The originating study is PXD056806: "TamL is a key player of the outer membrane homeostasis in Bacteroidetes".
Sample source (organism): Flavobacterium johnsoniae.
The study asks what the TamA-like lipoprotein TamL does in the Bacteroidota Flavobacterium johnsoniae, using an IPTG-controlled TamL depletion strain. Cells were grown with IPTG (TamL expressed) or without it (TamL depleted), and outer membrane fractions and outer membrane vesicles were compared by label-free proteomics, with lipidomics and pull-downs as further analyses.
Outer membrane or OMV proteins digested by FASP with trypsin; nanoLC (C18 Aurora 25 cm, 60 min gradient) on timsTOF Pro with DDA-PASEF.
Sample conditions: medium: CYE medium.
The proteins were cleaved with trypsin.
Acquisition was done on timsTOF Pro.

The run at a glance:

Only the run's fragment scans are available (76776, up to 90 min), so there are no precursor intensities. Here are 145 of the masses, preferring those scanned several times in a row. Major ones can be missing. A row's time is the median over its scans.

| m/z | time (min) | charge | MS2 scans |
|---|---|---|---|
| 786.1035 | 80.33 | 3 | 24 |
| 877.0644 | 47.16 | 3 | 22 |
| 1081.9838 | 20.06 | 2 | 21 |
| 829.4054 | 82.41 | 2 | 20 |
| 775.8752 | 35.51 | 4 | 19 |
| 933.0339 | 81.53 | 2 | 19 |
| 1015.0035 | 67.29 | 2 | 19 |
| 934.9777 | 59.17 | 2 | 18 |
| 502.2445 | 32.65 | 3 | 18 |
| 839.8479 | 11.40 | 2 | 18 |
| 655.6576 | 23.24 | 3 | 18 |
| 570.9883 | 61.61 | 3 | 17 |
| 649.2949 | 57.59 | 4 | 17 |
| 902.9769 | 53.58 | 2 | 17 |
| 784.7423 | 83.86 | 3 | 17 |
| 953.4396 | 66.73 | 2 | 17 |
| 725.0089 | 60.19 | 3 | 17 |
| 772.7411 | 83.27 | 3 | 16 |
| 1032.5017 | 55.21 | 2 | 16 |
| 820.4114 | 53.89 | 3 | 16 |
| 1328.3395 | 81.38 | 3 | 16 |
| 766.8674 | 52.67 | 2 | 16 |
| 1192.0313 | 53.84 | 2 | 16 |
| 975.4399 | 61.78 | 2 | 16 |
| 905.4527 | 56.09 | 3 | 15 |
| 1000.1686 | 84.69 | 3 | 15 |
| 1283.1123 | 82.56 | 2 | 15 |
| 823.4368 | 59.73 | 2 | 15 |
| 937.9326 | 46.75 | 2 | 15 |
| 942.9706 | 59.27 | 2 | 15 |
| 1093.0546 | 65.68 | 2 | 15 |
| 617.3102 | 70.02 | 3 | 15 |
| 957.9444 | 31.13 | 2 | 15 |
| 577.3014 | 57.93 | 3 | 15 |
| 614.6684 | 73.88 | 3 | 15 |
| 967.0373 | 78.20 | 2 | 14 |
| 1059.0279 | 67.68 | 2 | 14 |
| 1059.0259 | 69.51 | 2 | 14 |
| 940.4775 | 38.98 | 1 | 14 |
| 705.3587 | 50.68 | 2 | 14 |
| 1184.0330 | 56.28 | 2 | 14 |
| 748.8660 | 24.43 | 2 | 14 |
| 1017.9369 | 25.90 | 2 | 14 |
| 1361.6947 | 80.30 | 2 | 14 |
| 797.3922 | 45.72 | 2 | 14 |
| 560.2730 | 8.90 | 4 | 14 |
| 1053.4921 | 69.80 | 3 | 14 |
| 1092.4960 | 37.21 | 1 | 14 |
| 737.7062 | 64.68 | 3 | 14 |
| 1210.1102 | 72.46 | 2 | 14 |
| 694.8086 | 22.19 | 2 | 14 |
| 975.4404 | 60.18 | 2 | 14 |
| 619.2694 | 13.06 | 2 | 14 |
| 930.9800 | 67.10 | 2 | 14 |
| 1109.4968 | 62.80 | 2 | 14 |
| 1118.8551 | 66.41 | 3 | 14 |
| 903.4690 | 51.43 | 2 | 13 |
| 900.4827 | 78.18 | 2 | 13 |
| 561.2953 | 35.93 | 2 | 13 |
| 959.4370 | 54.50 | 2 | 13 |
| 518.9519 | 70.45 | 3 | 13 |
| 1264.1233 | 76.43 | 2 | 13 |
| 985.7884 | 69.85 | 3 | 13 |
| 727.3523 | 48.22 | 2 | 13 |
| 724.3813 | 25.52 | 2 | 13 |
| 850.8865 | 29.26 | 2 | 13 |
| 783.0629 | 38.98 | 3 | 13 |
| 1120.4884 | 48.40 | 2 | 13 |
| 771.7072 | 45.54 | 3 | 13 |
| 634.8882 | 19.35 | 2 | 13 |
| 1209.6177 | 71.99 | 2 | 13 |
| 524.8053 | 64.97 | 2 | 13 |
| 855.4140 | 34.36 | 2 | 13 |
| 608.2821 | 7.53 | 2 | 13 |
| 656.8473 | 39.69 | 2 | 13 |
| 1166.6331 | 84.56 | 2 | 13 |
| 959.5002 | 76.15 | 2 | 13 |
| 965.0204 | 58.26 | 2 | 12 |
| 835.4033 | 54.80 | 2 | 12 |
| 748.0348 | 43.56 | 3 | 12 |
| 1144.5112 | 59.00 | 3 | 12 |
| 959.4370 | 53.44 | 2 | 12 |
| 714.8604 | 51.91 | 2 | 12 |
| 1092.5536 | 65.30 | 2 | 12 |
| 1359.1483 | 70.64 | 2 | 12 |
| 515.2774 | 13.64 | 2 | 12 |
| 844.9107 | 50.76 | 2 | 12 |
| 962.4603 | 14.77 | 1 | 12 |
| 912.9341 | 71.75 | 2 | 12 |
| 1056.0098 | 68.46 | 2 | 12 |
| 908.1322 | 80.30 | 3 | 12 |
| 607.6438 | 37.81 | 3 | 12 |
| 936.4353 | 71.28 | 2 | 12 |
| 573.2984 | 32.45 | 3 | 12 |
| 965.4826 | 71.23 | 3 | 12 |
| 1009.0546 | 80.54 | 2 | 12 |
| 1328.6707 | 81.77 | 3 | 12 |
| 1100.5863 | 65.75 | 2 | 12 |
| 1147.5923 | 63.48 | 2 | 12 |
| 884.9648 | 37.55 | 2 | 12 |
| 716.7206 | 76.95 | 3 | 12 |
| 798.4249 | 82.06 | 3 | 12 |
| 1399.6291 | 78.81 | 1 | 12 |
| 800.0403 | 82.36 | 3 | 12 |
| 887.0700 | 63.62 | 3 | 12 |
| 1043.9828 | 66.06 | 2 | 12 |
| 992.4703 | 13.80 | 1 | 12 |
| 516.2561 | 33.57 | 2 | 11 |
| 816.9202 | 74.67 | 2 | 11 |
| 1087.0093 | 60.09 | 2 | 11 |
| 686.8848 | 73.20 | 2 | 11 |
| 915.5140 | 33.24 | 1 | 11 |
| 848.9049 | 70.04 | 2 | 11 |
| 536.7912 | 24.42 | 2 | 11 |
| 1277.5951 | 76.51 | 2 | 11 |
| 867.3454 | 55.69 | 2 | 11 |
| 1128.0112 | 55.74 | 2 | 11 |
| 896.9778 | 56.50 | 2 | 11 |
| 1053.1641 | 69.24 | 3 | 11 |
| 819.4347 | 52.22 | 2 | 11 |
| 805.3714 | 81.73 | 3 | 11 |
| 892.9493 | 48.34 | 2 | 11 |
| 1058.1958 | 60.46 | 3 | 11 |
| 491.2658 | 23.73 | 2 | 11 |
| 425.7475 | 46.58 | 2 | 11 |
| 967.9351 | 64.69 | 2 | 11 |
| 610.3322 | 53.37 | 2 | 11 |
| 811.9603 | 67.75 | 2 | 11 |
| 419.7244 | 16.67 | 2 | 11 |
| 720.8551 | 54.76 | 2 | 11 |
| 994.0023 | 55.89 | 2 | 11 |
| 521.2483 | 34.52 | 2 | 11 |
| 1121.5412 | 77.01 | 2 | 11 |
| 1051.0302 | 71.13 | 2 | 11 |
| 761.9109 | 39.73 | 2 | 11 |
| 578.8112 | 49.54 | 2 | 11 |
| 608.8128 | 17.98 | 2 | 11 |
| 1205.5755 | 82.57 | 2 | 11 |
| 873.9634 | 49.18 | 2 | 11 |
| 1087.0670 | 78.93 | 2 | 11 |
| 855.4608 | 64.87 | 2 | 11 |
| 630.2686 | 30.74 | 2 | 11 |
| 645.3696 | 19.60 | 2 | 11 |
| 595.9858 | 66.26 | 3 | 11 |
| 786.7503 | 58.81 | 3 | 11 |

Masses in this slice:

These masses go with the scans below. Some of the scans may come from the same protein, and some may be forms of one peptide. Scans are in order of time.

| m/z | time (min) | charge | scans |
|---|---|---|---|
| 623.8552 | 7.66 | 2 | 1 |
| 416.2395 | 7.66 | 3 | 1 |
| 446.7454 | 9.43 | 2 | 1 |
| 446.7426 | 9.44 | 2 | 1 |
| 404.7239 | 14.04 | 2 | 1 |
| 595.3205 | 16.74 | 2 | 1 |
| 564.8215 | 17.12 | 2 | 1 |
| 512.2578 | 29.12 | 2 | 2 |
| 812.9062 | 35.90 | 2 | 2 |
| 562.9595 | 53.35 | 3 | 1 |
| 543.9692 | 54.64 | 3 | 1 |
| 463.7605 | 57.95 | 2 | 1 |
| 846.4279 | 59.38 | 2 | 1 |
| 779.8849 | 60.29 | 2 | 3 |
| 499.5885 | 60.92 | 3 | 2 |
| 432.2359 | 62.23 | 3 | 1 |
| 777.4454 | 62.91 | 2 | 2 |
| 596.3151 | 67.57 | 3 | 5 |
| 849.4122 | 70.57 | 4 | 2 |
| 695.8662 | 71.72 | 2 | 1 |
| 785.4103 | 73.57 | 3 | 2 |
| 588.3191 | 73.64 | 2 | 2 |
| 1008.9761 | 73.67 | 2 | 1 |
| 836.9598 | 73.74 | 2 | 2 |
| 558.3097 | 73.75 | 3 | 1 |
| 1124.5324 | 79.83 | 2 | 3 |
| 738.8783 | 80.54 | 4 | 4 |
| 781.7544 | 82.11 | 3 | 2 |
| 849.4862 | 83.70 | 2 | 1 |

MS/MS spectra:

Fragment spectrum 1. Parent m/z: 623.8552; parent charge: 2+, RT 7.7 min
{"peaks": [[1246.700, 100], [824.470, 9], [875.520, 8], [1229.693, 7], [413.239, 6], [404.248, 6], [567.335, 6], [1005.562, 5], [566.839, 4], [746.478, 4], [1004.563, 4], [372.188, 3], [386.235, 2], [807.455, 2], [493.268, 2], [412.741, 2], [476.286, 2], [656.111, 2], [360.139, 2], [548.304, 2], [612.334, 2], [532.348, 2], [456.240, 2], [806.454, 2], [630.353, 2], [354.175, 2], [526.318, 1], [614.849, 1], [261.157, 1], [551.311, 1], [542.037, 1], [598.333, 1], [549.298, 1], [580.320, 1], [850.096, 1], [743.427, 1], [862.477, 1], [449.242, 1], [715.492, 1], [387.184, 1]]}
Peptide: GGKEETIKGTVK - confident, 99%
Protein: Peptidase family M61 domain protein (Fjoh_2360, A5FHC7)
Labelled peaks:
| m/z | ion |
|---|---|
| 354.18 | b4-H2O |
| 372.19 | b4 |
| 404.25 | y4 |
| 532.35 | y5 |
| 566.84 | y10++ |
| 614.85 | precursor-H2O++ |
| 746.48 | y7 |
| 875.52 | y8 |
| 1004.56 | y9 |
| 1005.56 | y9 iso1 |
| 1246.70 | precursor |

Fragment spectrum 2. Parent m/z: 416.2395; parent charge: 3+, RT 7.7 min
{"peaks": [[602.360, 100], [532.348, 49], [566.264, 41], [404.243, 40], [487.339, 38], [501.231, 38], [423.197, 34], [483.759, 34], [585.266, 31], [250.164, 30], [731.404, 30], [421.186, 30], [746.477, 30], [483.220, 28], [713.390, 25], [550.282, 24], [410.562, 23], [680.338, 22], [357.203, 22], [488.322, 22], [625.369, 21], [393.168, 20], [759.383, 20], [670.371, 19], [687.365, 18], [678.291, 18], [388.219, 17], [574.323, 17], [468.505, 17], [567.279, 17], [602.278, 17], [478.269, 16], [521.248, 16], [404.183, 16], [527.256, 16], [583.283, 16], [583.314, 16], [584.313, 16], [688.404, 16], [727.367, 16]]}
Peptide: GGKEETIKGTVK - probable, 90%
Protein: Peptidase family M61 domain protein (Fjoh_2360, A5FHC7)
Labelled peaks:
| m/z | ion |
|---|---|
| 410.56 | precursor-NH3+++ |
| 483.22 | b5-H2O |
| 501.23 | b5 |
| 532.35 | y5 |
| 602.28 | b6 |
| 746.48 | y7 |

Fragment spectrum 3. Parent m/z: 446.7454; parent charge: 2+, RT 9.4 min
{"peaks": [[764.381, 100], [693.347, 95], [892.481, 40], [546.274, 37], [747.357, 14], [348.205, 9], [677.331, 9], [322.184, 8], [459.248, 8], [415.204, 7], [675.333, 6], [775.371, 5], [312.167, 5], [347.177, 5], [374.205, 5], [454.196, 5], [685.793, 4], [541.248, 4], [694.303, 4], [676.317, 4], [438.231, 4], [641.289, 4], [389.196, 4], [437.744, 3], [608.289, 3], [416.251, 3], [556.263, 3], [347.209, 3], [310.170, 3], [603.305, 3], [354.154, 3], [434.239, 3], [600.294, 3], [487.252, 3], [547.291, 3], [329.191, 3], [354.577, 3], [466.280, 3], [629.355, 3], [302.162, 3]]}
Peptide: KAFSHFR - confident, 99%
Protein: Small ribosomal subunit protein uS7 (rpsG, A5FMY4)
Labelled peaks:
| m/z | ion |
|---|---|
| 322.18 | y2 |
| 347.18 | y5++ |
| 347.21 | b3 |
| 434.24 | b4 |
| 437.74 | precursor-H2O++ |
| 438.23 | precursor-NH3++ |
| 459.25 | y3 |
| 546.27 | y4 |
| 675.33 | y5-H2O |
| 676.32 | y5-NH3 |
| 693.35 | y5 |
| 747.36 | y6-NH3 |
| 764.38 | y6 |
| 892.48 | precursor |

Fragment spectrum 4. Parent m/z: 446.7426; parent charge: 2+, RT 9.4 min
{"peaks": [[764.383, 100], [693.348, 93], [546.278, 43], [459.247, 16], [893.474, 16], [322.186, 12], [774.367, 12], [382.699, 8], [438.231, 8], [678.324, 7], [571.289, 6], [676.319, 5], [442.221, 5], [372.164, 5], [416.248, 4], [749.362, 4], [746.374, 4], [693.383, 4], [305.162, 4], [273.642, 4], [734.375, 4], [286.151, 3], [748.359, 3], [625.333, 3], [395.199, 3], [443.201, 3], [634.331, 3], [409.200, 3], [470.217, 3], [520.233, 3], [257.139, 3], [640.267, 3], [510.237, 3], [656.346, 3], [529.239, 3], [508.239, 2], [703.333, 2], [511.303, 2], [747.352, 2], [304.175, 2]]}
Same precursor as scan 3 and at about the same time. Recurring here: scan 3's y2, y3, y4, y5 and y6.
Peptide: KAFSHFR - confident, 99%
Protein: Small ribosomal subunit protein uS7 (rpsG, A5FMY4)
Labelled peaks:
| m/z | ion |
|---|---|
| 273.64 | y4++ |
| 286.15 | b5++ |
| 304.18 | y2-H2O |
| 305.16 | y2-NH3 |
| 322.19 | y2 |
| 372.16 | internal FSH |
| 382.70 | y6++ |
| 438.23 | precursor-NH3++ |
| 442.22 | y3-NH3 |
| 443.20 | internal AFSH |
| 459.25 | y3 |
| 546.28 | y4 |
| 571.29 | b5 |
| 676.32 | y5-NH3 |
| 693.35 | y5 |
| 746.37 | y6-H2O |
| 747.35 | y6-NH3 |
| 764.38 | y6 |

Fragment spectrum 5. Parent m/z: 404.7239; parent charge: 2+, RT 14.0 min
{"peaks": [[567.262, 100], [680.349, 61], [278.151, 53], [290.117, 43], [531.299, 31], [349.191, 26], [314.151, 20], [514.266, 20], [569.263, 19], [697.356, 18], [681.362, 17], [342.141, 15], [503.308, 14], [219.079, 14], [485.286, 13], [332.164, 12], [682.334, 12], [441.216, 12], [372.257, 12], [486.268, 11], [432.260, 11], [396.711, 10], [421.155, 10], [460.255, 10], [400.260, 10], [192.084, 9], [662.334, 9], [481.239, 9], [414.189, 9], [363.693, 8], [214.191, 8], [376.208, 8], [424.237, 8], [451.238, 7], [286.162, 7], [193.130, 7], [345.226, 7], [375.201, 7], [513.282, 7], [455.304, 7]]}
Peptide: KISMAMK - confident, 98%
Protein: Small ribosomal subunit protein uS7 (rpsG, A5FMY4)
Labelled peaks:
| m/z | ion |
|---|---|
| 214.19 | a2 |
| 219.08 | internal SM |
| 278.15 | y2 |
| 290.12 | internal SMA |
| 332.16 | y3-NH3 |
| 349.19 | y3 |
| 421.16 | internal SMAM |
| 432.26 | a4 |
| 460.26 | b4 |
| 513.28 | b5-H2O |
| 514.27 | b5-NH3 |
| 531.30 | b5 |
| 567.26 | y5 |
| 662.33 | b6 |
| 680.35 | y6 |

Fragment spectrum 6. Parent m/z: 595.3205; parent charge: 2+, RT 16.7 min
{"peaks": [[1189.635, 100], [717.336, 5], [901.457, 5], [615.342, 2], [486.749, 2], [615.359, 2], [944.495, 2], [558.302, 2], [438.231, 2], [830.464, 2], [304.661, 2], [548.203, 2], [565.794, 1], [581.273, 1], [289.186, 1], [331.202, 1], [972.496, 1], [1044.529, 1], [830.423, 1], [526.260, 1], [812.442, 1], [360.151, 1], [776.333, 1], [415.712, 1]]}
Peptide: RLASEC(cam)LAAAK - likely, 80%
Protein: Small ribosomal subunit protein uS7 (rpsG, A5FMY4), if the peptide is right
Labelled peaks:
| m/z | ion |
|---|---|
| 289.19 | y3 |
| 415.71 | b7++ |
| 486.75 | b9++ |
| 717.34 | b6 |
| 830.42 | b7 |
| 901.46 | b8 |
| 944.50 | a9 |
| 972.50 | b9 |
| 1189.64 | precursor |

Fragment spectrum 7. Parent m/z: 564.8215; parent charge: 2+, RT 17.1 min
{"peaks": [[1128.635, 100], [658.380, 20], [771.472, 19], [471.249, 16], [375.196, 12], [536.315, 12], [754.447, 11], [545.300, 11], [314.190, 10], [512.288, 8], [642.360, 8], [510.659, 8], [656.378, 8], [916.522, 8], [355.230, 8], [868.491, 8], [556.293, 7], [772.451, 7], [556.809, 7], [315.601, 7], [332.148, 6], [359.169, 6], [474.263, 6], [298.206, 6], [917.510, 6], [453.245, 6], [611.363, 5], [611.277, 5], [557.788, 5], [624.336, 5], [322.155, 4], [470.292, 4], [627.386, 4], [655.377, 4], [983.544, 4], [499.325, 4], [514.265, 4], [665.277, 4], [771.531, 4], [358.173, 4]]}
Peptide: GGDKILAVNNK - confident, 99%
Protein: Peptidase family M61 domain protein (Fjoh_2360, A5FHC7)
Labelled peaks:
| m/z | ion |
|---|---|
| 358.17 | b4 |
| 375.20 | y3 |
| 453.25 | b5-H2O |
| 471.25 | b5 |
| 474.26 | y4 |
| 536.32 | y10++ |
| 545.30 | y5 |
| 627.39 | a7 |
| 655.38 | b7 |
| 658.38 | y6 |
| 754.45 | b8 |
| 771.47 | y7 |
| 868.49 | b9 |
| 1128.64 | precursor |

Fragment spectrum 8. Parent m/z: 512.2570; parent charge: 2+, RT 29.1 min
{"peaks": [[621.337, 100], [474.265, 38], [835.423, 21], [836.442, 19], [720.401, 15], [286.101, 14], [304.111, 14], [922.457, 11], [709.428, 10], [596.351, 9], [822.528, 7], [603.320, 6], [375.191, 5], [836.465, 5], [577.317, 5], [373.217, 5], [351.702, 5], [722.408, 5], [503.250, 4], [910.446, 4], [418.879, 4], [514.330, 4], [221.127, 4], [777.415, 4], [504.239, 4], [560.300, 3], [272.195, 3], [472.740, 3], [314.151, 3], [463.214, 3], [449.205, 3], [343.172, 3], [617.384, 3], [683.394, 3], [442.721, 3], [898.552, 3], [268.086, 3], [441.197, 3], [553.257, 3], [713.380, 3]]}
Peptide: TSDVFTTPR - confident, 99%
Protein: Peptidase family M61 domain protein (Fjoh_2360, A5FHC7)
Labelled peaks:
| m/z | ion |
|---|---|
| 286.10 | b3-H2O |
| 304.11 | b3 |
| 351.70 | y6-H2O++ |
| 373.22 | y3 |
| 463.21 | internal DVFT |
| 474.27 | y4 |
| 503.25 | precursor-H2O++ |
| 603.32 | y5-H2O |
| 621.34 | y5 |
| 720.40 | y6 |
| 835.42 | y7 |
| 922.46 | y8 |

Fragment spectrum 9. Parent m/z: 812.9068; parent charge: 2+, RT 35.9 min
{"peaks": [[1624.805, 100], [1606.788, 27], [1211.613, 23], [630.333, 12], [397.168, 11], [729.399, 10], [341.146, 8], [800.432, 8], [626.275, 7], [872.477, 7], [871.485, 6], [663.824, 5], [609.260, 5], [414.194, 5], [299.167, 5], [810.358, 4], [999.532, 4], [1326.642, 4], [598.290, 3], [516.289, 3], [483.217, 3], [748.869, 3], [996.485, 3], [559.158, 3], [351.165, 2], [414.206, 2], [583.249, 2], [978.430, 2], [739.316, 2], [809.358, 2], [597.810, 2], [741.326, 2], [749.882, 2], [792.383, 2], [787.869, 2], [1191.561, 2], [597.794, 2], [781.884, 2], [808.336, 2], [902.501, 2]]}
Peptide: QGIDPDQAAVNVQNR - confident, 99%
Protein: Hydrophobe/amphiphile efflux-1 (HAE1) family protein (SAMN05444388_104359, A0A1M5MZ37)
Labelled peaks:
| m/z | ion |
|---|---|
| 299.17 | b3 |
| 341.15 | internal PDQ |
| 397.17 | b4-NH3 |
| 414.19 | b4 |
| 483.22 | internal PDQAA |
| 516.29 | y4 |
| 597.79 | y11-NH3++ |
| 609.26 | b6-NH3 |
| 626.28 | b6 |
| 630.33 | y5 |
| 663.82 | y12++ |
| 729.40 | y6 |
| 748.87 | y14++ |
| 800.43 | y7 |
| 808.34 | b8-NH3 |
| 871.49 | y8 |
| 999.53 | y9 |
| 1191.56 | b12-NH3 |
| 1211.61 | y11 |
| 1326.64 | y12 |
| 1624.81 | precursor |

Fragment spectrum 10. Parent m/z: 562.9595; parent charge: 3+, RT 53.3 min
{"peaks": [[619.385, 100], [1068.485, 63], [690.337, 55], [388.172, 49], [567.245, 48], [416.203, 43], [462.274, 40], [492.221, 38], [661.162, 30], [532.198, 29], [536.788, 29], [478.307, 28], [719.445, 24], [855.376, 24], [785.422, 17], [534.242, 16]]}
Peptide: KITYLVNDTFDTEK - possible, 60%
Protein: Peptidase family M61 domain protein (Fjoh_2360, A5FHC7), if the peptide is right
Labelled peaks:
| m/z | ion |
|---|---|
| 492.22 | y4 |
| 619.39 | b5 |
| 855.38 | y7 |
| 1068.49 | y9 |

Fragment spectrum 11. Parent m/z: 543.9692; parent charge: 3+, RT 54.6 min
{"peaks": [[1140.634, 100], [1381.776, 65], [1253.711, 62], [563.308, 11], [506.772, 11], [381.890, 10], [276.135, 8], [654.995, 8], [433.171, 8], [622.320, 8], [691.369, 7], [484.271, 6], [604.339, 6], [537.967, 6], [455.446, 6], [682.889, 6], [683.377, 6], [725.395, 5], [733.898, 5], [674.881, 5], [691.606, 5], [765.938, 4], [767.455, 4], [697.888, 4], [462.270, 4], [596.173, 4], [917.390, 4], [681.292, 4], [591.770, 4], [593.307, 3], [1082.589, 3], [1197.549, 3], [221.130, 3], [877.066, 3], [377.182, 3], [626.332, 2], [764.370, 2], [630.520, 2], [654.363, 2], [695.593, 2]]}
Peptide: none found

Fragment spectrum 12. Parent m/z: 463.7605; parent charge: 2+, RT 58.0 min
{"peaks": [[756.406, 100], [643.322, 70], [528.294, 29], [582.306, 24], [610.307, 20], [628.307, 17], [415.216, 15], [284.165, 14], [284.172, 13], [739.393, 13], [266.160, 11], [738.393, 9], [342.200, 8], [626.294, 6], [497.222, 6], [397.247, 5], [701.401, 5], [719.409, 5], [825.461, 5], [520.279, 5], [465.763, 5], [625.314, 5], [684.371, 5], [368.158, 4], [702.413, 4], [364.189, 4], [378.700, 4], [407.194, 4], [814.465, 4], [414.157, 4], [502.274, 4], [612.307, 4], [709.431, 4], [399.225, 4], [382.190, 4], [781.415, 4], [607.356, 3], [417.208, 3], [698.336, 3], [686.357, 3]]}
Peptide: GILDLMHK - confident, 99%
Protein: Peptidase family M61 domain protein (Fjoh_2360, A5FHC7)
Labelled peaks:
| m/z | ion |
|---|---|
| 266.16 | y2-H2O |
| 284.17 | y2 |
| 342.20 | internal ILD |
| 378.70 | y6++ |
| 382.19 | internal LMH |
| 399.23 | b4 |
| 415.22 | y3 |
| 528.29 | y4 |
| 625.31 | y5-H2O |
| 626.29 | y5-NH3 |
| 643.32 | y5 |
| 738.39 | y6-H2O |
| 739.39 | y6-NH3 |
| 756.41 | y6 |

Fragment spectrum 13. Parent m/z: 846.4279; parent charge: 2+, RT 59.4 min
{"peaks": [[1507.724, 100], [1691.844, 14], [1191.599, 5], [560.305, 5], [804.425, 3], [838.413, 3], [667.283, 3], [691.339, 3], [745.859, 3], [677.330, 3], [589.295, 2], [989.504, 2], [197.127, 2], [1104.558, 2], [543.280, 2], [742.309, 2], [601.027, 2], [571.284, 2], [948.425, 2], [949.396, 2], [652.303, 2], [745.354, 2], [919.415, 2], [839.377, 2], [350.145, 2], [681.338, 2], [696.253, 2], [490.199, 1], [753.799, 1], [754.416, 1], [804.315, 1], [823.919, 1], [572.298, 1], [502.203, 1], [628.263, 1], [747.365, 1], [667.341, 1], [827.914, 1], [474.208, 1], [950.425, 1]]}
Peptide: ALPGYSNGQIMGNLEK - probable, 90%
Protein: Hydrophobe/amphiphile efflux-1 (HAE1) family protein (SAMN05444388_104359, A0A1M5MZ37)
Labelled peaks:
| m/z | ion |
|---|---|
| 543.28 | y5-NH3 |
| 560.31 | y5 |
| 571.28 | b6-H2O |
| 589.30 | b6 |
| 677.33 | y12++ |
| 691.34 | y6 |
| 745.35 | y14-H2O++ |
| 745.86 | y14-NH3++ |
| 804.43 | y7 |
| 989.50 | y9 |
| 1507.72 | y14 |
| 1691.84 | precursor |

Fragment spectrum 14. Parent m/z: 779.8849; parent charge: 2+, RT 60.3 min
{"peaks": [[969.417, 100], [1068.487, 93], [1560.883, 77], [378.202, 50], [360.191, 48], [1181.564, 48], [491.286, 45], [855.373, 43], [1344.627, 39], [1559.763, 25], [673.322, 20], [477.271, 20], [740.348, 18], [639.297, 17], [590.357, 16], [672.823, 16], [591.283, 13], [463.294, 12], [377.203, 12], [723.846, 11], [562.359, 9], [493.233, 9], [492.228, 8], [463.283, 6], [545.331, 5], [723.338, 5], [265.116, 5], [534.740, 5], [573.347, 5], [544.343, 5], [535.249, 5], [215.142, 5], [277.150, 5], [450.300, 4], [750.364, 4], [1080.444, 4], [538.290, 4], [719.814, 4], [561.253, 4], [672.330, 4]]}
Peptide: ITYLVNDTFDTEK - confident, 99%
Protein: Peptidase family M61 domain protein (Fjoh_2360, A5FHC7)
Labelled peaks:
| m/z | ion |
|---|---|
| 215.14 | b2 |
| 265.12 | internal TY |
| 360.19 | b3-H2O |
| 377.20 | y3 |
| 378.20 | b3 |
| 463.29 | a4 |
| 477.27 | internal TYLV |
| 491.29 | b4 |
| 492.23 | y4 |
| 534.74 | y9++ |
| 562.36 | a5 |
| 590.36 | b5 |
| 591.28 | y10++ |
| 639.30 | y5 |
| 672.82 | y11++ |
| 673.32 | y11++ iso1 |
| 723.34 | y12++ |
| 740.35 | y6 |
| 855.37 | y7 |
| 969.42 | y8 |
| 1068.49 | y9 |
| 1181.56 | y10 |
| 1344.63 | y11 |

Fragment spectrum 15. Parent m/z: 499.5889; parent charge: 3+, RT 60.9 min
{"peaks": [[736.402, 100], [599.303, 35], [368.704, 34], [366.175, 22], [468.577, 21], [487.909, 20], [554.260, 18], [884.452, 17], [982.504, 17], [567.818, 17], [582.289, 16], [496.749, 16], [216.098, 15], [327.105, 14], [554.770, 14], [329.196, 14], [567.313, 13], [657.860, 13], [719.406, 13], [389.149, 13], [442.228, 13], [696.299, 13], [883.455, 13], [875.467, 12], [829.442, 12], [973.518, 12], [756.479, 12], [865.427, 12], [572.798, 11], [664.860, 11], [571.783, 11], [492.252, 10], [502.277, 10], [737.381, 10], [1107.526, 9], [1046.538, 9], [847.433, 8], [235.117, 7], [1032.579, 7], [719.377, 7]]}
Peptide: DALTNVM(ox)PHVEVR - probable, 90%
Protein: Small ribosomal subunit protein uS7 (rpsG, A5FMY4)
Labelled peaks:
| m/z | ion |
|---|---|
| 366.18 | internal HVE |
| 368.70 | y6++ |
| 442.23 | y7++ |
| 599.30 | y10++ |
| 719.38 | y6-NH3 |
| 736.40 | y6 |
| 865.43 | y7-H2O |
| 883.46 | y7 |
| 982.50 | y8 |

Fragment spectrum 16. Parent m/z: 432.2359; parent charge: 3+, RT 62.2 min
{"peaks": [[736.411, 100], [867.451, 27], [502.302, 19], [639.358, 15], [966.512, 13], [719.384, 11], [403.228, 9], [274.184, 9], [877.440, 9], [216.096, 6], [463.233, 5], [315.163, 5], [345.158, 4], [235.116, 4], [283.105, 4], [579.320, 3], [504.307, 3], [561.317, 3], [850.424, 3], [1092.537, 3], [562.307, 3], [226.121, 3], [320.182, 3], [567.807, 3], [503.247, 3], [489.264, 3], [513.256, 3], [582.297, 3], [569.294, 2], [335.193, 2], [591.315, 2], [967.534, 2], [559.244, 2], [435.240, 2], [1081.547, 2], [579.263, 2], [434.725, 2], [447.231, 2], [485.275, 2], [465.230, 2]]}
Peptide: LTNVMPHVEVR - confident, 99%
Protein: Small ribosomal subunit protein uS7 (rpsG, A5FMY4)
Labelled peaks:
| m/z | ion |
|---|---|
| 216.10 | internal TN |
| 274.18 | y2 |
| 320.18 | y5++ |
| 345.16 | internal NVM |
| 403.23 | y3 |
| 463.23 | internal PHVE |
| 465.23 | internal VMPH |
| 485.28 | y4-NH3 |
| 502.30 | y4 |
| 582.30 | y10-H2O++ |
| 591.32 | y10++ |
| 639.36 | y5 |
| 719.38 | y6-NH3 |
| 736.41 | y6 |
| 850.42 | y7-NH3 |
| 867.45 | y7 |
| 966.51 | y8 |

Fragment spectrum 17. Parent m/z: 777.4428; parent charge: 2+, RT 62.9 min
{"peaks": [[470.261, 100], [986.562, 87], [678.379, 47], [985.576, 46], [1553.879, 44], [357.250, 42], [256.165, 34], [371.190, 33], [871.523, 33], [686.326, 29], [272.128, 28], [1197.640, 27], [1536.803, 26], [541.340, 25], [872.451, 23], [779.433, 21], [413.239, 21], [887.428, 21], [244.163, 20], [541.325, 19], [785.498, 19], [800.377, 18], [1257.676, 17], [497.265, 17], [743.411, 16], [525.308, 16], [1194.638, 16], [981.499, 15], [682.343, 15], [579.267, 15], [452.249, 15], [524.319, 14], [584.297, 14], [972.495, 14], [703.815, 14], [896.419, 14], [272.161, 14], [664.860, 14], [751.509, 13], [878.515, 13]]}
Peptide: VVVDGVNSSGGIIIPK - probable, 90%
Protein: Phosphomannomutase (Fjoh_4504, A5FBA9)
Labelled peaks:
| m/z | ion |
|---|---|
| 244.16 | y2 |
| 357.25 | y3 |
| 371.19 | internal VVDG |
| 413.24 | b4 |
| 452.25 | b5-H2O |
| 470.26 | b5 |
| 678.38 | y14++ |
| 871.52 | y9 |
| 985.58 | y10 |
| 1197.64 | b13 |
| 1553.88 | precursor |

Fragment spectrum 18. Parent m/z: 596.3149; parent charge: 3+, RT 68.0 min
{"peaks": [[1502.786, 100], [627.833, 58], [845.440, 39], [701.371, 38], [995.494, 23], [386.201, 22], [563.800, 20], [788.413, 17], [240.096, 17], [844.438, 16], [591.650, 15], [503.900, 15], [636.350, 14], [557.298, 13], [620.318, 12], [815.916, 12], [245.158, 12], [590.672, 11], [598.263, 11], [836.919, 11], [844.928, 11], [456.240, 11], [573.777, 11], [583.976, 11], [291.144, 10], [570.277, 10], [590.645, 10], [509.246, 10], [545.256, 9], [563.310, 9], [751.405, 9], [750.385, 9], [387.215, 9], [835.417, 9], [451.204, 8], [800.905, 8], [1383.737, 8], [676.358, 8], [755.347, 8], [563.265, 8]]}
Peptide: VGGATFQ(deam)IPMQIRPDR - likely, 75% or VGGATFQIPMQ(deam)IRPDR - unlikely, 10%
Localization is not certain.
Protein: Small ribosomal subunit protein uS7 (rpsG, A5FMY4)
Labelled peaks (first sequence):
| m/z | ion |
|---|---|
| 386.20 | b5 |
| 563.31 | y9++ |
| 590.65 | precursor-NH3+++ |
| 627.83 | y10++ |
| 701.37 | y11++ |
| 815.92 | y14++ |
| 835.42 | y15-H2O++ |
| 844.44 | y15++ |
| 995.49 | y8-NH3 |
| 1383.74 | b13-NH3 |
| 1502.79 | y12 |

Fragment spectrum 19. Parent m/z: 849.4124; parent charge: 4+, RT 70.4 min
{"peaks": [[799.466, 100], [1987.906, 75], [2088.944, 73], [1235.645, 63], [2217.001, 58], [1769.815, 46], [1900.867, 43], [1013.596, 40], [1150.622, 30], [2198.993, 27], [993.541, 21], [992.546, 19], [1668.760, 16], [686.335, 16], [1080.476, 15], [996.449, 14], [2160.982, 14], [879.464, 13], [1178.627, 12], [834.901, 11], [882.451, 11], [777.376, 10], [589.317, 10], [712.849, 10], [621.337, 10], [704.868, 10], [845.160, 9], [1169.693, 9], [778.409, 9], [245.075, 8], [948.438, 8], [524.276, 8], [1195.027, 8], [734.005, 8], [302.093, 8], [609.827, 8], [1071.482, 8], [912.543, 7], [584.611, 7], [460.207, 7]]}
Peptide: VTITHPETLWGATSMTDEDASKTSDVFTTPR - probable, 90%
Protein: Peptidase family M61 domain protein (Fjoh_2360, A5FHC7)
Labelled peaks:
| m/z | ion |
|---|---|
| 621.34 | y5 |
| 712.85 | y13++ |
| 777.38 | y14++ |
| 778.41 | b7 |
| 834.90 | y15++ |
| 845.16 | precursor-NH3++++ |
| 879.46 | b8 |
| 948.44 | y26+++ |
| 992.55 | b9 |
| 993.54 | b9 iso1 |
| 1071.48 | y20-H2O++ |
| 1080.48 | y20++ |
| 1150.62 | a10 |
| 1178.63 | b10 |
| 1235.65 | b11 |
| 1668.76 | y15 |
| 1769.82 | y16 |
| 1900.87 | y17 |
| 1987.91 | y18 |
| 2088.94 | y19 |
| 2198.99 | y21-H2O |
| 2217.00 | y21 |
Probable second peptide in the scan: VLDDSGVTIPGANVTLK, 2+, precursor 849.97. Ions: b7 686.34, y8 799.47, y10 1013.60, y12 1169.69

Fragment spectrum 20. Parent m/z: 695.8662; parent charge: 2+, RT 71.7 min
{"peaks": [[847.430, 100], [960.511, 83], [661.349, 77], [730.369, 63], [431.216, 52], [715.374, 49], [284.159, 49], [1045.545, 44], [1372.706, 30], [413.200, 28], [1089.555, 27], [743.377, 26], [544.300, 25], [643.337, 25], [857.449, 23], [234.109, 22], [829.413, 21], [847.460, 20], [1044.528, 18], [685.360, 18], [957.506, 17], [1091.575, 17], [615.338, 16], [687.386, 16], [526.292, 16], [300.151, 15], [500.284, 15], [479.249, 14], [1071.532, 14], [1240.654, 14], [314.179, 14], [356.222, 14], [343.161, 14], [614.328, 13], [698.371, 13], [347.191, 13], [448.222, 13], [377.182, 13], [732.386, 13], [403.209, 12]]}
Peptide: TSLEIWKDALTN - confident, 99%
Protein: Small ribosomal subunit protein uS7 (rpsG, A5FMY4)
Labelled peaks:
| m/z | ion |
|---|---|
| 234.11 | y2 |
| 284.16 | b3-H2O |
| 347.19 | y3 |
| 413.20 | b4-H2O |
| 431.22 | b4 |
| 526.29 | b5-H2O |
| 544.30 | b5 |
| 643.34 | y6-H2O |
| 661.35 | y6 |
| 730.37 | b6 |
| 829.41 | y7-H2O |
| 847.43 | y7 |
| 960.51 | y8 |
| 1044.53 | b9 |
| 1071.53 | y9-H2O |
| 1089.56 | y9 |
| 1240.65 | b11-H2O |

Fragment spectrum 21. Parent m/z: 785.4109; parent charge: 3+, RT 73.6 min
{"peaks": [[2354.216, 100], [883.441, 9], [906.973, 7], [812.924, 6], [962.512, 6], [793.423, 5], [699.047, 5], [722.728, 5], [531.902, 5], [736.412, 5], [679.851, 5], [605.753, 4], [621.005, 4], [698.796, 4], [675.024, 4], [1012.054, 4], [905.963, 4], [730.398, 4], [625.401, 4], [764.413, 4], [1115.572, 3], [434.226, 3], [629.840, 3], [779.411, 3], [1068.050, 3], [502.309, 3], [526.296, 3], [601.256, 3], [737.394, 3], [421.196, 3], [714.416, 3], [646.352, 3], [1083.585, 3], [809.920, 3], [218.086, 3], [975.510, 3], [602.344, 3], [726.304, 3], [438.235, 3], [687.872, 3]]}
Peptide: TSLEIWKDALTNVM(ox)PHVEVR - probable, 90%
Protein: Small ribosomal subunit protein uS7 (rpsG, A5FMY4)
Labelled peaks:
| m/z | ion |
|---|---|
| 526.30 | b5-H2O |
| 629.84 | b11++ |
| 736.41 | y6 |
| 779.41 | precursor-H2O+++ |
| 809.92 | b14++ |
| 812.92 | y14++ |
| 883.44 | y7 |
| 905.96 | y15++ |
| 962.51 | y16++ |
| 1083.59 | y18++ |
| 2354.22 | precursor |

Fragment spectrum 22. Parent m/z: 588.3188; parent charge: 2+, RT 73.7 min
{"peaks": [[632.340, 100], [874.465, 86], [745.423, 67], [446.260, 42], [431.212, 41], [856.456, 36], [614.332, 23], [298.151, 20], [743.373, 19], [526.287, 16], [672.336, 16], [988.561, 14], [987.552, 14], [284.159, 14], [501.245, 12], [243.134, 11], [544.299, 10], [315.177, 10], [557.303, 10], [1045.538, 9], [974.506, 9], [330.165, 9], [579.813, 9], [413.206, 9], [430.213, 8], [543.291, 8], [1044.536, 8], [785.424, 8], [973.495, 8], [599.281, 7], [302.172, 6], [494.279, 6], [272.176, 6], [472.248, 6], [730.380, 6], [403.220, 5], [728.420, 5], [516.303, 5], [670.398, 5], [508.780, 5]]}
Relative to scan 20, the neutral mass is about 215.09 Da lighter. Recurring here: scan 20's b4, b5, b6 and b9. Moved by the same mass: scan 20's y6 to 446.26 (y4 here), y7 to 632.34 (y5 here), y8 to 745.42 (y6 here), y9 to 874.47 (y7 here).
Peptide: TSLEIWKDAL - confident, 99%
Protein: Small ribosomal subunit protein uS7 (rpsG, A5FMY4)
Labelled peaks:
| m/z | ion |
|---|---|
| 243.13 | internal LE |
| 284.16 | b3-H2O |
| 302.17 | b3 |
| 330.17 | internal SLE |
| 403.22 | a4 |
| 413.21 | b4-H2O |
| 431.21 | b4 |
| 446.26 | y4 |
| 494.28 | y8++ |
| 501.25 | internal WKDA |
| 516.30 | a5 |
| 526.29 | b5-H2O |
| 543.29 | internal IWKD |
| 544.30 | b5 |
| 614.33 | y5-H2O |
| 632.34 | y5 |
| 730.38 | b6 |
| 745.42 | y6 |
| 856.46 | y7-H2O |
| 874.47 | y7 |
| 973.50 | b8 |
| 974.51 | b8 iso1 |
| 987.55 | y8 |
| 988.56 | y8 iso1 |
| 1044.54 | b9 |
| 1045.54 | b9 iso1 |

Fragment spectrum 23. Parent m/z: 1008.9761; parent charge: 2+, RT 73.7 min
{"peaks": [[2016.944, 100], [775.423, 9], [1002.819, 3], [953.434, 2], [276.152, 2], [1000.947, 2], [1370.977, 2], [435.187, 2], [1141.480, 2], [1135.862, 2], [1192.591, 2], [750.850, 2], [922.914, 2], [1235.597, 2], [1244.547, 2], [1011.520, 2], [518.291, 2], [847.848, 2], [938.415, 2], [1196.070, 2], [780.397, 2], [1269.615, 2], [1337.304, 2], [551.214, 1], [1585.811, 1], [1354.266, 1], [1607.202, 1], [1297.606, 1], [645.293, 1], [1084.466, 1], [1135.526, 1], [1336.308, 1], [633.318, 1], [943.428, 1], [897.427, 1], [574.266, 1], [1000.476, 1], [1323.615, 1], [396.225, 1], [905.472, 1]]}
Peptide: LPSDYSYEWTGLSLEEK - probable, 90%
Protein: Hydrophobe/amphiphile efflux-1 (HAE1) family protein (SAMN05444388_104359, A0A1M5MZ37)
Labelled peaks:
| m/z | ion |
|---|---|
| 276.15 | y2 |
| 518.29 | y4 |
| 645.29 | b6-H2O |
| 775.42 | y7 |
| 943.43 | y16-H2O++ |
| 1000.48 | precursor-NH3++ |
| 1141.48 | b9 |
| 2016.94 | precursor |

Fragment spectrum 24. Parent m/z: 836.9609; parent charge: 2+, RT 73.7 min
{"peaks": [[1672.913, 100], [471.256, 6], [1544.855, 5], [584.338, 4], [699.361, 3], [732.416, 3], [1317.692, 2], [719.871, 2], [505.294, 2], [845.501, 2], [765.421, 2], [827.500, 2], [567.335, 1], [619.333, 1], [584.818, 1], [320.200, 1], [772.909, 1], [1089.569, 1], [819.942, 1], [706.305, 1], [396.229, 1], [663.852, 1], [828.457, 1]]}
Peptide: GAVKDIDEILNSVTAK - confident, 99%
Protein: Hydrophobe/amphiphile efflux-1 (HAE1) family protein (SAMN05444388_104359, A0A1M5MZ37)
Labelled peaks:
| m/z | ion |
|---|---|
| 471.26 | b5 |
| 505.29 | y5 |
| 584.34 | b6 |
| 584.82 | b11++ |
| 619.33 | y6 |
| 699.36 | b7 |
| 719.87 | b14-NH3++ |
| 732.42 | y7 |
| 827.50 | y8-H2O |
| 828.46 | precursor-NH3++ |
| 845.50 | y8 |
| 1089.57 | y10 |
| 1317.69 | y12 |
| 1544.86 | y14 |

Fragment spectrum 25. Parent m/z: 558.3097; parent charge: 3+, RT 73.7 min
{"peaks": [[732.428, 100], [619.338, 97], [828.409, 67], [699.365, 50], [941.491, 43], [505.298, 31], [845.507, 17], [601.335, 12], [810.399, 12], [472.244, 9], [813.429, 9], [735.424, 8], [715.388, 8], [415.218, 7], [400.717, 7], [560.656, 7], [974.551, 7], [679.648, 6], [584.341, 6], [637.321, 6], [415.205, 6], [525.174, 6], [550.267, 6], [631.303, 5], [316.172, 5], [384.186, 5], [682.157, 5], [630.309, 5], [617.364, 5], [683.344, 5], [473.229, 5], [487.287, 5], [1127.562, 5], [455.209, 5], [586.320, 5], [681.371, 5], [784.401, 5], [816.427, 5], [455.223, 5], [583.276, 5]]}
The same neutral mass as scan 24, in a different charge state and at about the same time. Recurring here: scan 24's b6, b7, y5, y6, y7 and y8.
Peptide: GAVKDIDEILNSVTAK - probable, 90%
Protein: Hydrophobe/amphiphile efflux-1 (HAE1) family protein (SAMN05444388_104359, A0A1M5MZ37)
Labelled peaks:
| m/z | ion |
|---|---|
| 487.29 | y5-H2O |
| 505.30 | y5 |
| 584.34 | b6 |
| 601.34 | y6-H2O |
| 619.34 | y6 |
| 699.37 | b7 |
| 732.43 | y7 |
| 810.40 | b8-H2O |
| 828.41 | b8 |
| 845.51 | y8 |
| 941.49 | b9 |
| 974.55 | y9 |

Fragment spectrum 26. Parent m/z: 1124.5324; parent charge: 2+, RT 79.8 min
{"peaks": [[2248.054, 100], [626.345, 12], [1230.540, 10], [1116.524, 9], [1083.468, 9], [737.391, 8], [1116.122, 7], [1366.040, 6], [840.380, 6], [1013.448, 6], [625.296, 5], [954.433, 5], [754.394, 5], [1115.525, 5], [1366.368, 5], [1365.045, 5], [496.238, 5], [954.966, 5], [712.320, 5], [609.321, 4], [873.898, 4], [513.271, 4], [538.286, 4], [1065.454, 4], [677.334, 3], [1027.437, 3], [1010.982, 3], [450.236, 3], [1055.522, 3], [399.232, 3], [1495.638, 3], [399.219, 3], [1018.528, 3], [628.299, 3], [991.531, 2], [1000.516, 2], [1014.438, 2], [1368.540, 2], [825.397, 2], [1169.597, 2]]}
Peptide: DLLGNIQTYFAGDQSSDFTR - probable, 90%
Protein: Hydrophobe/amphiphile efflux-1 (HAE1) family protein (SAMN05444388_104359, A0A1M5MZ37)
Labelled peaks:
| m/z | ion |
|---|---|
| 399.22 | b4 |
| 496.24 | b5-NH3 |
| 513.27 | b5 |
| 609.32 | b6-NH3 |
| 625.30 | y5 |
| 626.35 | b6 |
| 712.32 | y6 |
| 737.39 | b7-NH3 |
| 754.39 | b7 |
| 840.38 | y7 |
| 1000.52 | b9-H2O |
| 1018.53 | b9 |
| 1065.45 | y10-H2O |
| 1083.47 | y10 |
| 1115.53 | precursor-H2O++ |
| 1230.54 | y11 |
| 2248.05 | precursor |

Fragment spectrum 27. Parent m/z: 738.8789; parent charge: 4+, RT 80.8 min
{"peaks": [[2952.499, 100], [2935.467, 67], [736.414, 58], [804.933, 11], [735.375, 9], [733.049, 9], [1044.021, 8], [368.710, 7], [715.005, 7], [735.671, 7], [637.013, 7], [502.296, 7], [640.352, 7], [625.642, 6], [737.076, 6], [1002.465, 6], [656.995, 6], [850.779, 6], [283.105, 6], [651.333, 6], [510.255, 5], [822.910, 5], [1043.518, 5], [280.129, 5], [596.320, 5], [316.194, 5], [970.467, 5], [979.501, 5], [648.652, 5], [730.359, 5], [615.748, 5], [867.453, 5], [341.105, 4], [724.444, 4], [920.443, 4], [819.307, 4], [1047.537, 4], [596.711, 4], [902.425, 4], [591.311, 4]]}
Relative to scan 16, the neutral mass is about 1657.80 Da heavier. Shared peaks include scan 16's y4, y6, y7 and y10++.
Peptide: QNDEKTSLEIWKDALTNVMPHVEVR - possible, 60%
Protein: Small ribosomal subunit protein uS7 (rpsG, A5FMY4), if the peptide is right
Labelled peaks:
| m/z | ion |
|---|---|
| 368.71 | y6++ |
| 502.30 | y4 |
| 591.31 | y10++ |
| 736.41 | y6 |
| 804.93 | y14++ |
| 867.45 | y7 |
| 2952.50 | precursor |

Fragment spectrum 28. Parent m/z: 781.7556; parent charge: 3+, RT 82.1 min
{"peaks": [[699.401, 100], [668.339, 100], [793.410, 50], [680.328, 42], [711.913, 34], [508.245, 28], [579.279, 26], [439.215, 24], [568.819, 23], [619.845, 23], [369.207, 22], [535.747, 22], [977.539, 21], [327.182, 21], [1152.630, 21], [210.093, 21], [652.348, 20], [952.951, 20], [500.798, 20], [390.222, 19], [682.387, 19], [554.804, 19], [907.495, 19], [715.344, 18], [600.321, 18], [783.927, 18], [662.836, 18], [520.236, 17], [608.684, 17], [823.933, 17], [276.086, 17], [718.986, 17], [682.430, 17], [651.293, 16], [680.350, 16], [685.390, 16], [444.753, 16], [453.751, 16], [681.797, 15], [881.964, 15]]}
Peptide: NKIELTPQIDVDAILTAMTEK - probable, 90%
Protein: Phosphomannomutase (Fjoh_4504, A5FBA9)
Labelled peaks:
| m/z | ion |
|---|---|
| 390.22 | b7-NH3++ |
| 444.75 | y8-H2O++ |
| 453.75 | y8++ |
| 508.25 | y4 |
| 579.28 | y5 |
| 680.33 | y6 |
| 699.40 | b6 |
| 793.41 | y7 |
| 907.50 | b8-NH3 |
| 977.54 | y9 |
| 1152.63 | b10 |

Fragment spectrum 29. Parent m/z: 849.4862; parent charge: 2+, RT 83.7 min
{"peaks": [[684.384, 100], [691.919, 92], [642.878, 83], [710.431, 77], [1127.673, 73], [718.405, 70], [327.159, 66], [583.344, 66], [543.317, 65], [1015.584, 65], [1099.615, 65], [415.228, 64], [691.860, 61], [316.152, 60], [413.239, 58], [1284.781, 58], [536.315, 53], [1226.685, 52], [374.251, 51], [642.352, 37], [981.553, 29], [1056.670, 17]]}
Peptide: DSLVGVALFLTHLANK - probable, 90%
Protein: Phosphomannomutase (Fjoh_4504, A5FBA9)
Labelled peaks:
| m/z | ion |
|---|---|
| 316.15 | b3 |
| 415.23 | b4 |
| 642.35 | b7 |
| 691.92 | y13++ |
| 1015.58 | b10 |
| 1127.67 | y10 |

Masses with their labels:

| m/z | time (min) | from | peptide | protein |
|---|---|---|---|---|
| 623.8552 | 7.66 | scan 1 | GGKEETIKGTVK | Peptidase family M61 domain protein (A5FHC7) |
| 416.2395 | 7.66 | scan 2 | GGKEETIKGTVK | Peptidase family M61 domain protein (A5FHC7) |
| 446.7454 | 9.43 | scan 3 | KAFSHFR | rpsG |
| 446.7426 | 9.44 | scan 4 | KAFSHFR | rpsG |
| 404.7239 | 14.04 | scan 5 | KISMAMK | rpsG |
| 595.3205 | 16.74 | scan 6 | RLASEC(cam)LAAAK (uncertain) | rpsG, if the peptide is right |
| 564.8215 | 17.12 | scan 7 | GGDKILAVNNK | Peptidase family M61 domain protein (A5FHC7) |
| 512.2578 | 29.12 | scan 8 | TSDVFTTPR | Peptidase family M61 domain protein (A5FHC7) |
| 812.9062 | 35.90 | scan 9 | QGIDPDQAAVNVQNR | Hydrophobe/amphiphile efflux-1 (HAE1) family protein (A0A1M5MZ37) |
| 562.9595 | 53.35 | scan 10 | KITYLVNDTFDTEK (uncertain) | Peptidase family M61 domain protein (A5FHC7), if the peptide is right |
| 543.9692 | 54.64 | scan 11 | not assigned | - |
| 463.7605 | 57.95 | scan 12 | GILDLMHK | Peptidase family M61 domain protein (A5FHC7) |
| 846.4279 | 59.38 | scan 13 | ALPGYSNGQIMGNLEK | Hydrophobe/amphiphile efflux-1 (HAE1) family protein (A0A1M5MZ37) |
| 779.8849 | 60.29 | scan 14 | ITYLVNDTFDTEK | Peptidase family M61 domain protein (A5FHC7) |
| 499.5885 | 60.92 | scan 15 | DALTNVM(ox)PHVEVR | rpsG |
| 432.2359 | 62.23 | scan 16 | LTNVMPHVEVR | rpsG |
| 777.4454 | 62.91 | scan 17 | VVVDGVNSSGGIIIPK | Phosphomannomutase (A5FBA9) |
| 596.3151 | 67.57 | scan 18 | VGGATFQ(deam)IPMQIRPDR (site uncertain) | rpsG |
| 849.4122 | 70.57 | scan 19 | VTITHPETLWGATSMTDEDASKTSDVFTTPR | Peptidase family M61 domain protein (A5FHC7) |
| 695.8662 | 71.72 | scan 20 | TSLEIWKDALTN | rpsG |
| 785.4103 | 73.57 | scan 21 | TSLEIWKDALTNVM(ox)PHVEVR | rpsG |
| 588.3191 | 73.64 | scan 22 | TSLEIWKDAL | rpsG |
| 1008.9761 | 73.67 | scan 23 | LPSDYSYEWTGLSLEEK | Hydrophobe/amphiphile efflux-1 (HAE1) family protein (A0A1M5MZ37) |
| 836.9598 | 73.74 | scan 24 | GAVKDIDEILNSVTAK | Hydrophobe/amphiphile efflux-1 (HAE1) family protein (A0A1M5MZ37) |
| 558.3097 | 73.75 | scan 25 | GAVKDIDEILNSVTAK | Hydrophobe/amphiphile efflux-1 (HAE1) family protein (A0A1M5MZ37) |
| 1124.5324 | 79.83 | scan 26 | DLLGNIQTYFAGDQSSDFTR | Hydrophobe/amphiphile efflux-1 (HAE1) family protein (A0A1M5MZ37) |
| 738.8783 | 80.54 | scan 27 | QNDEKTSLEIWKDALTNVMPHVEVR (uncertain) | rpsG, if the peptide is right |
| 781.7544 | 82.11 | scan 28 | NKIELTPQIDVDAILTAMTEK | Phosphomannomutase (A5FBA9) |
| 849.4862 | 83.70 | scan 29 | DSLVGVALFLTHLANK | Phosphomannomutase (A5FBA9) |

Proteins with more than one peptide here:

- Scans 1, 2, 7, 8, 12, 14 and 19: 6 peptides of Peptidase family M61 domain protein (Fjoh_2360, A5FHC7). These scans cover residues 112-124, 168-198, 432-439, 540-550 and 580-591 of its 617 residues. Scan 10 may belong here too.
- Scans 3, 4, 5, 15, 16, 18, 20, 21 and 22: 8 peptides of Small ribosomal subunit protein uS7 (rpsG, A5FMY4). These scans cover residues 59-78, 82-104 and 151-157 of its 158 residues. Scans 6 and 27 may belong here too.
- Scans 9, 13, 23, 24, 25 and 26: 5 peptides of Hydrophobe/amphiphile efflux-1 (HAE1) family protein (SAMN05444388_104359, A0A1M5MZ37). These scans cover residues 96-110, 643-658, 748-767, 834-849 and 854-870 of its 1050 residues.
- Scans 17, 28 and 29: 3 peptides of Phosphomannomutase (Fjoh_4504, A5FBA9). These scans cover residues 185-200, 347-362 and 381-401 of its 462 residues.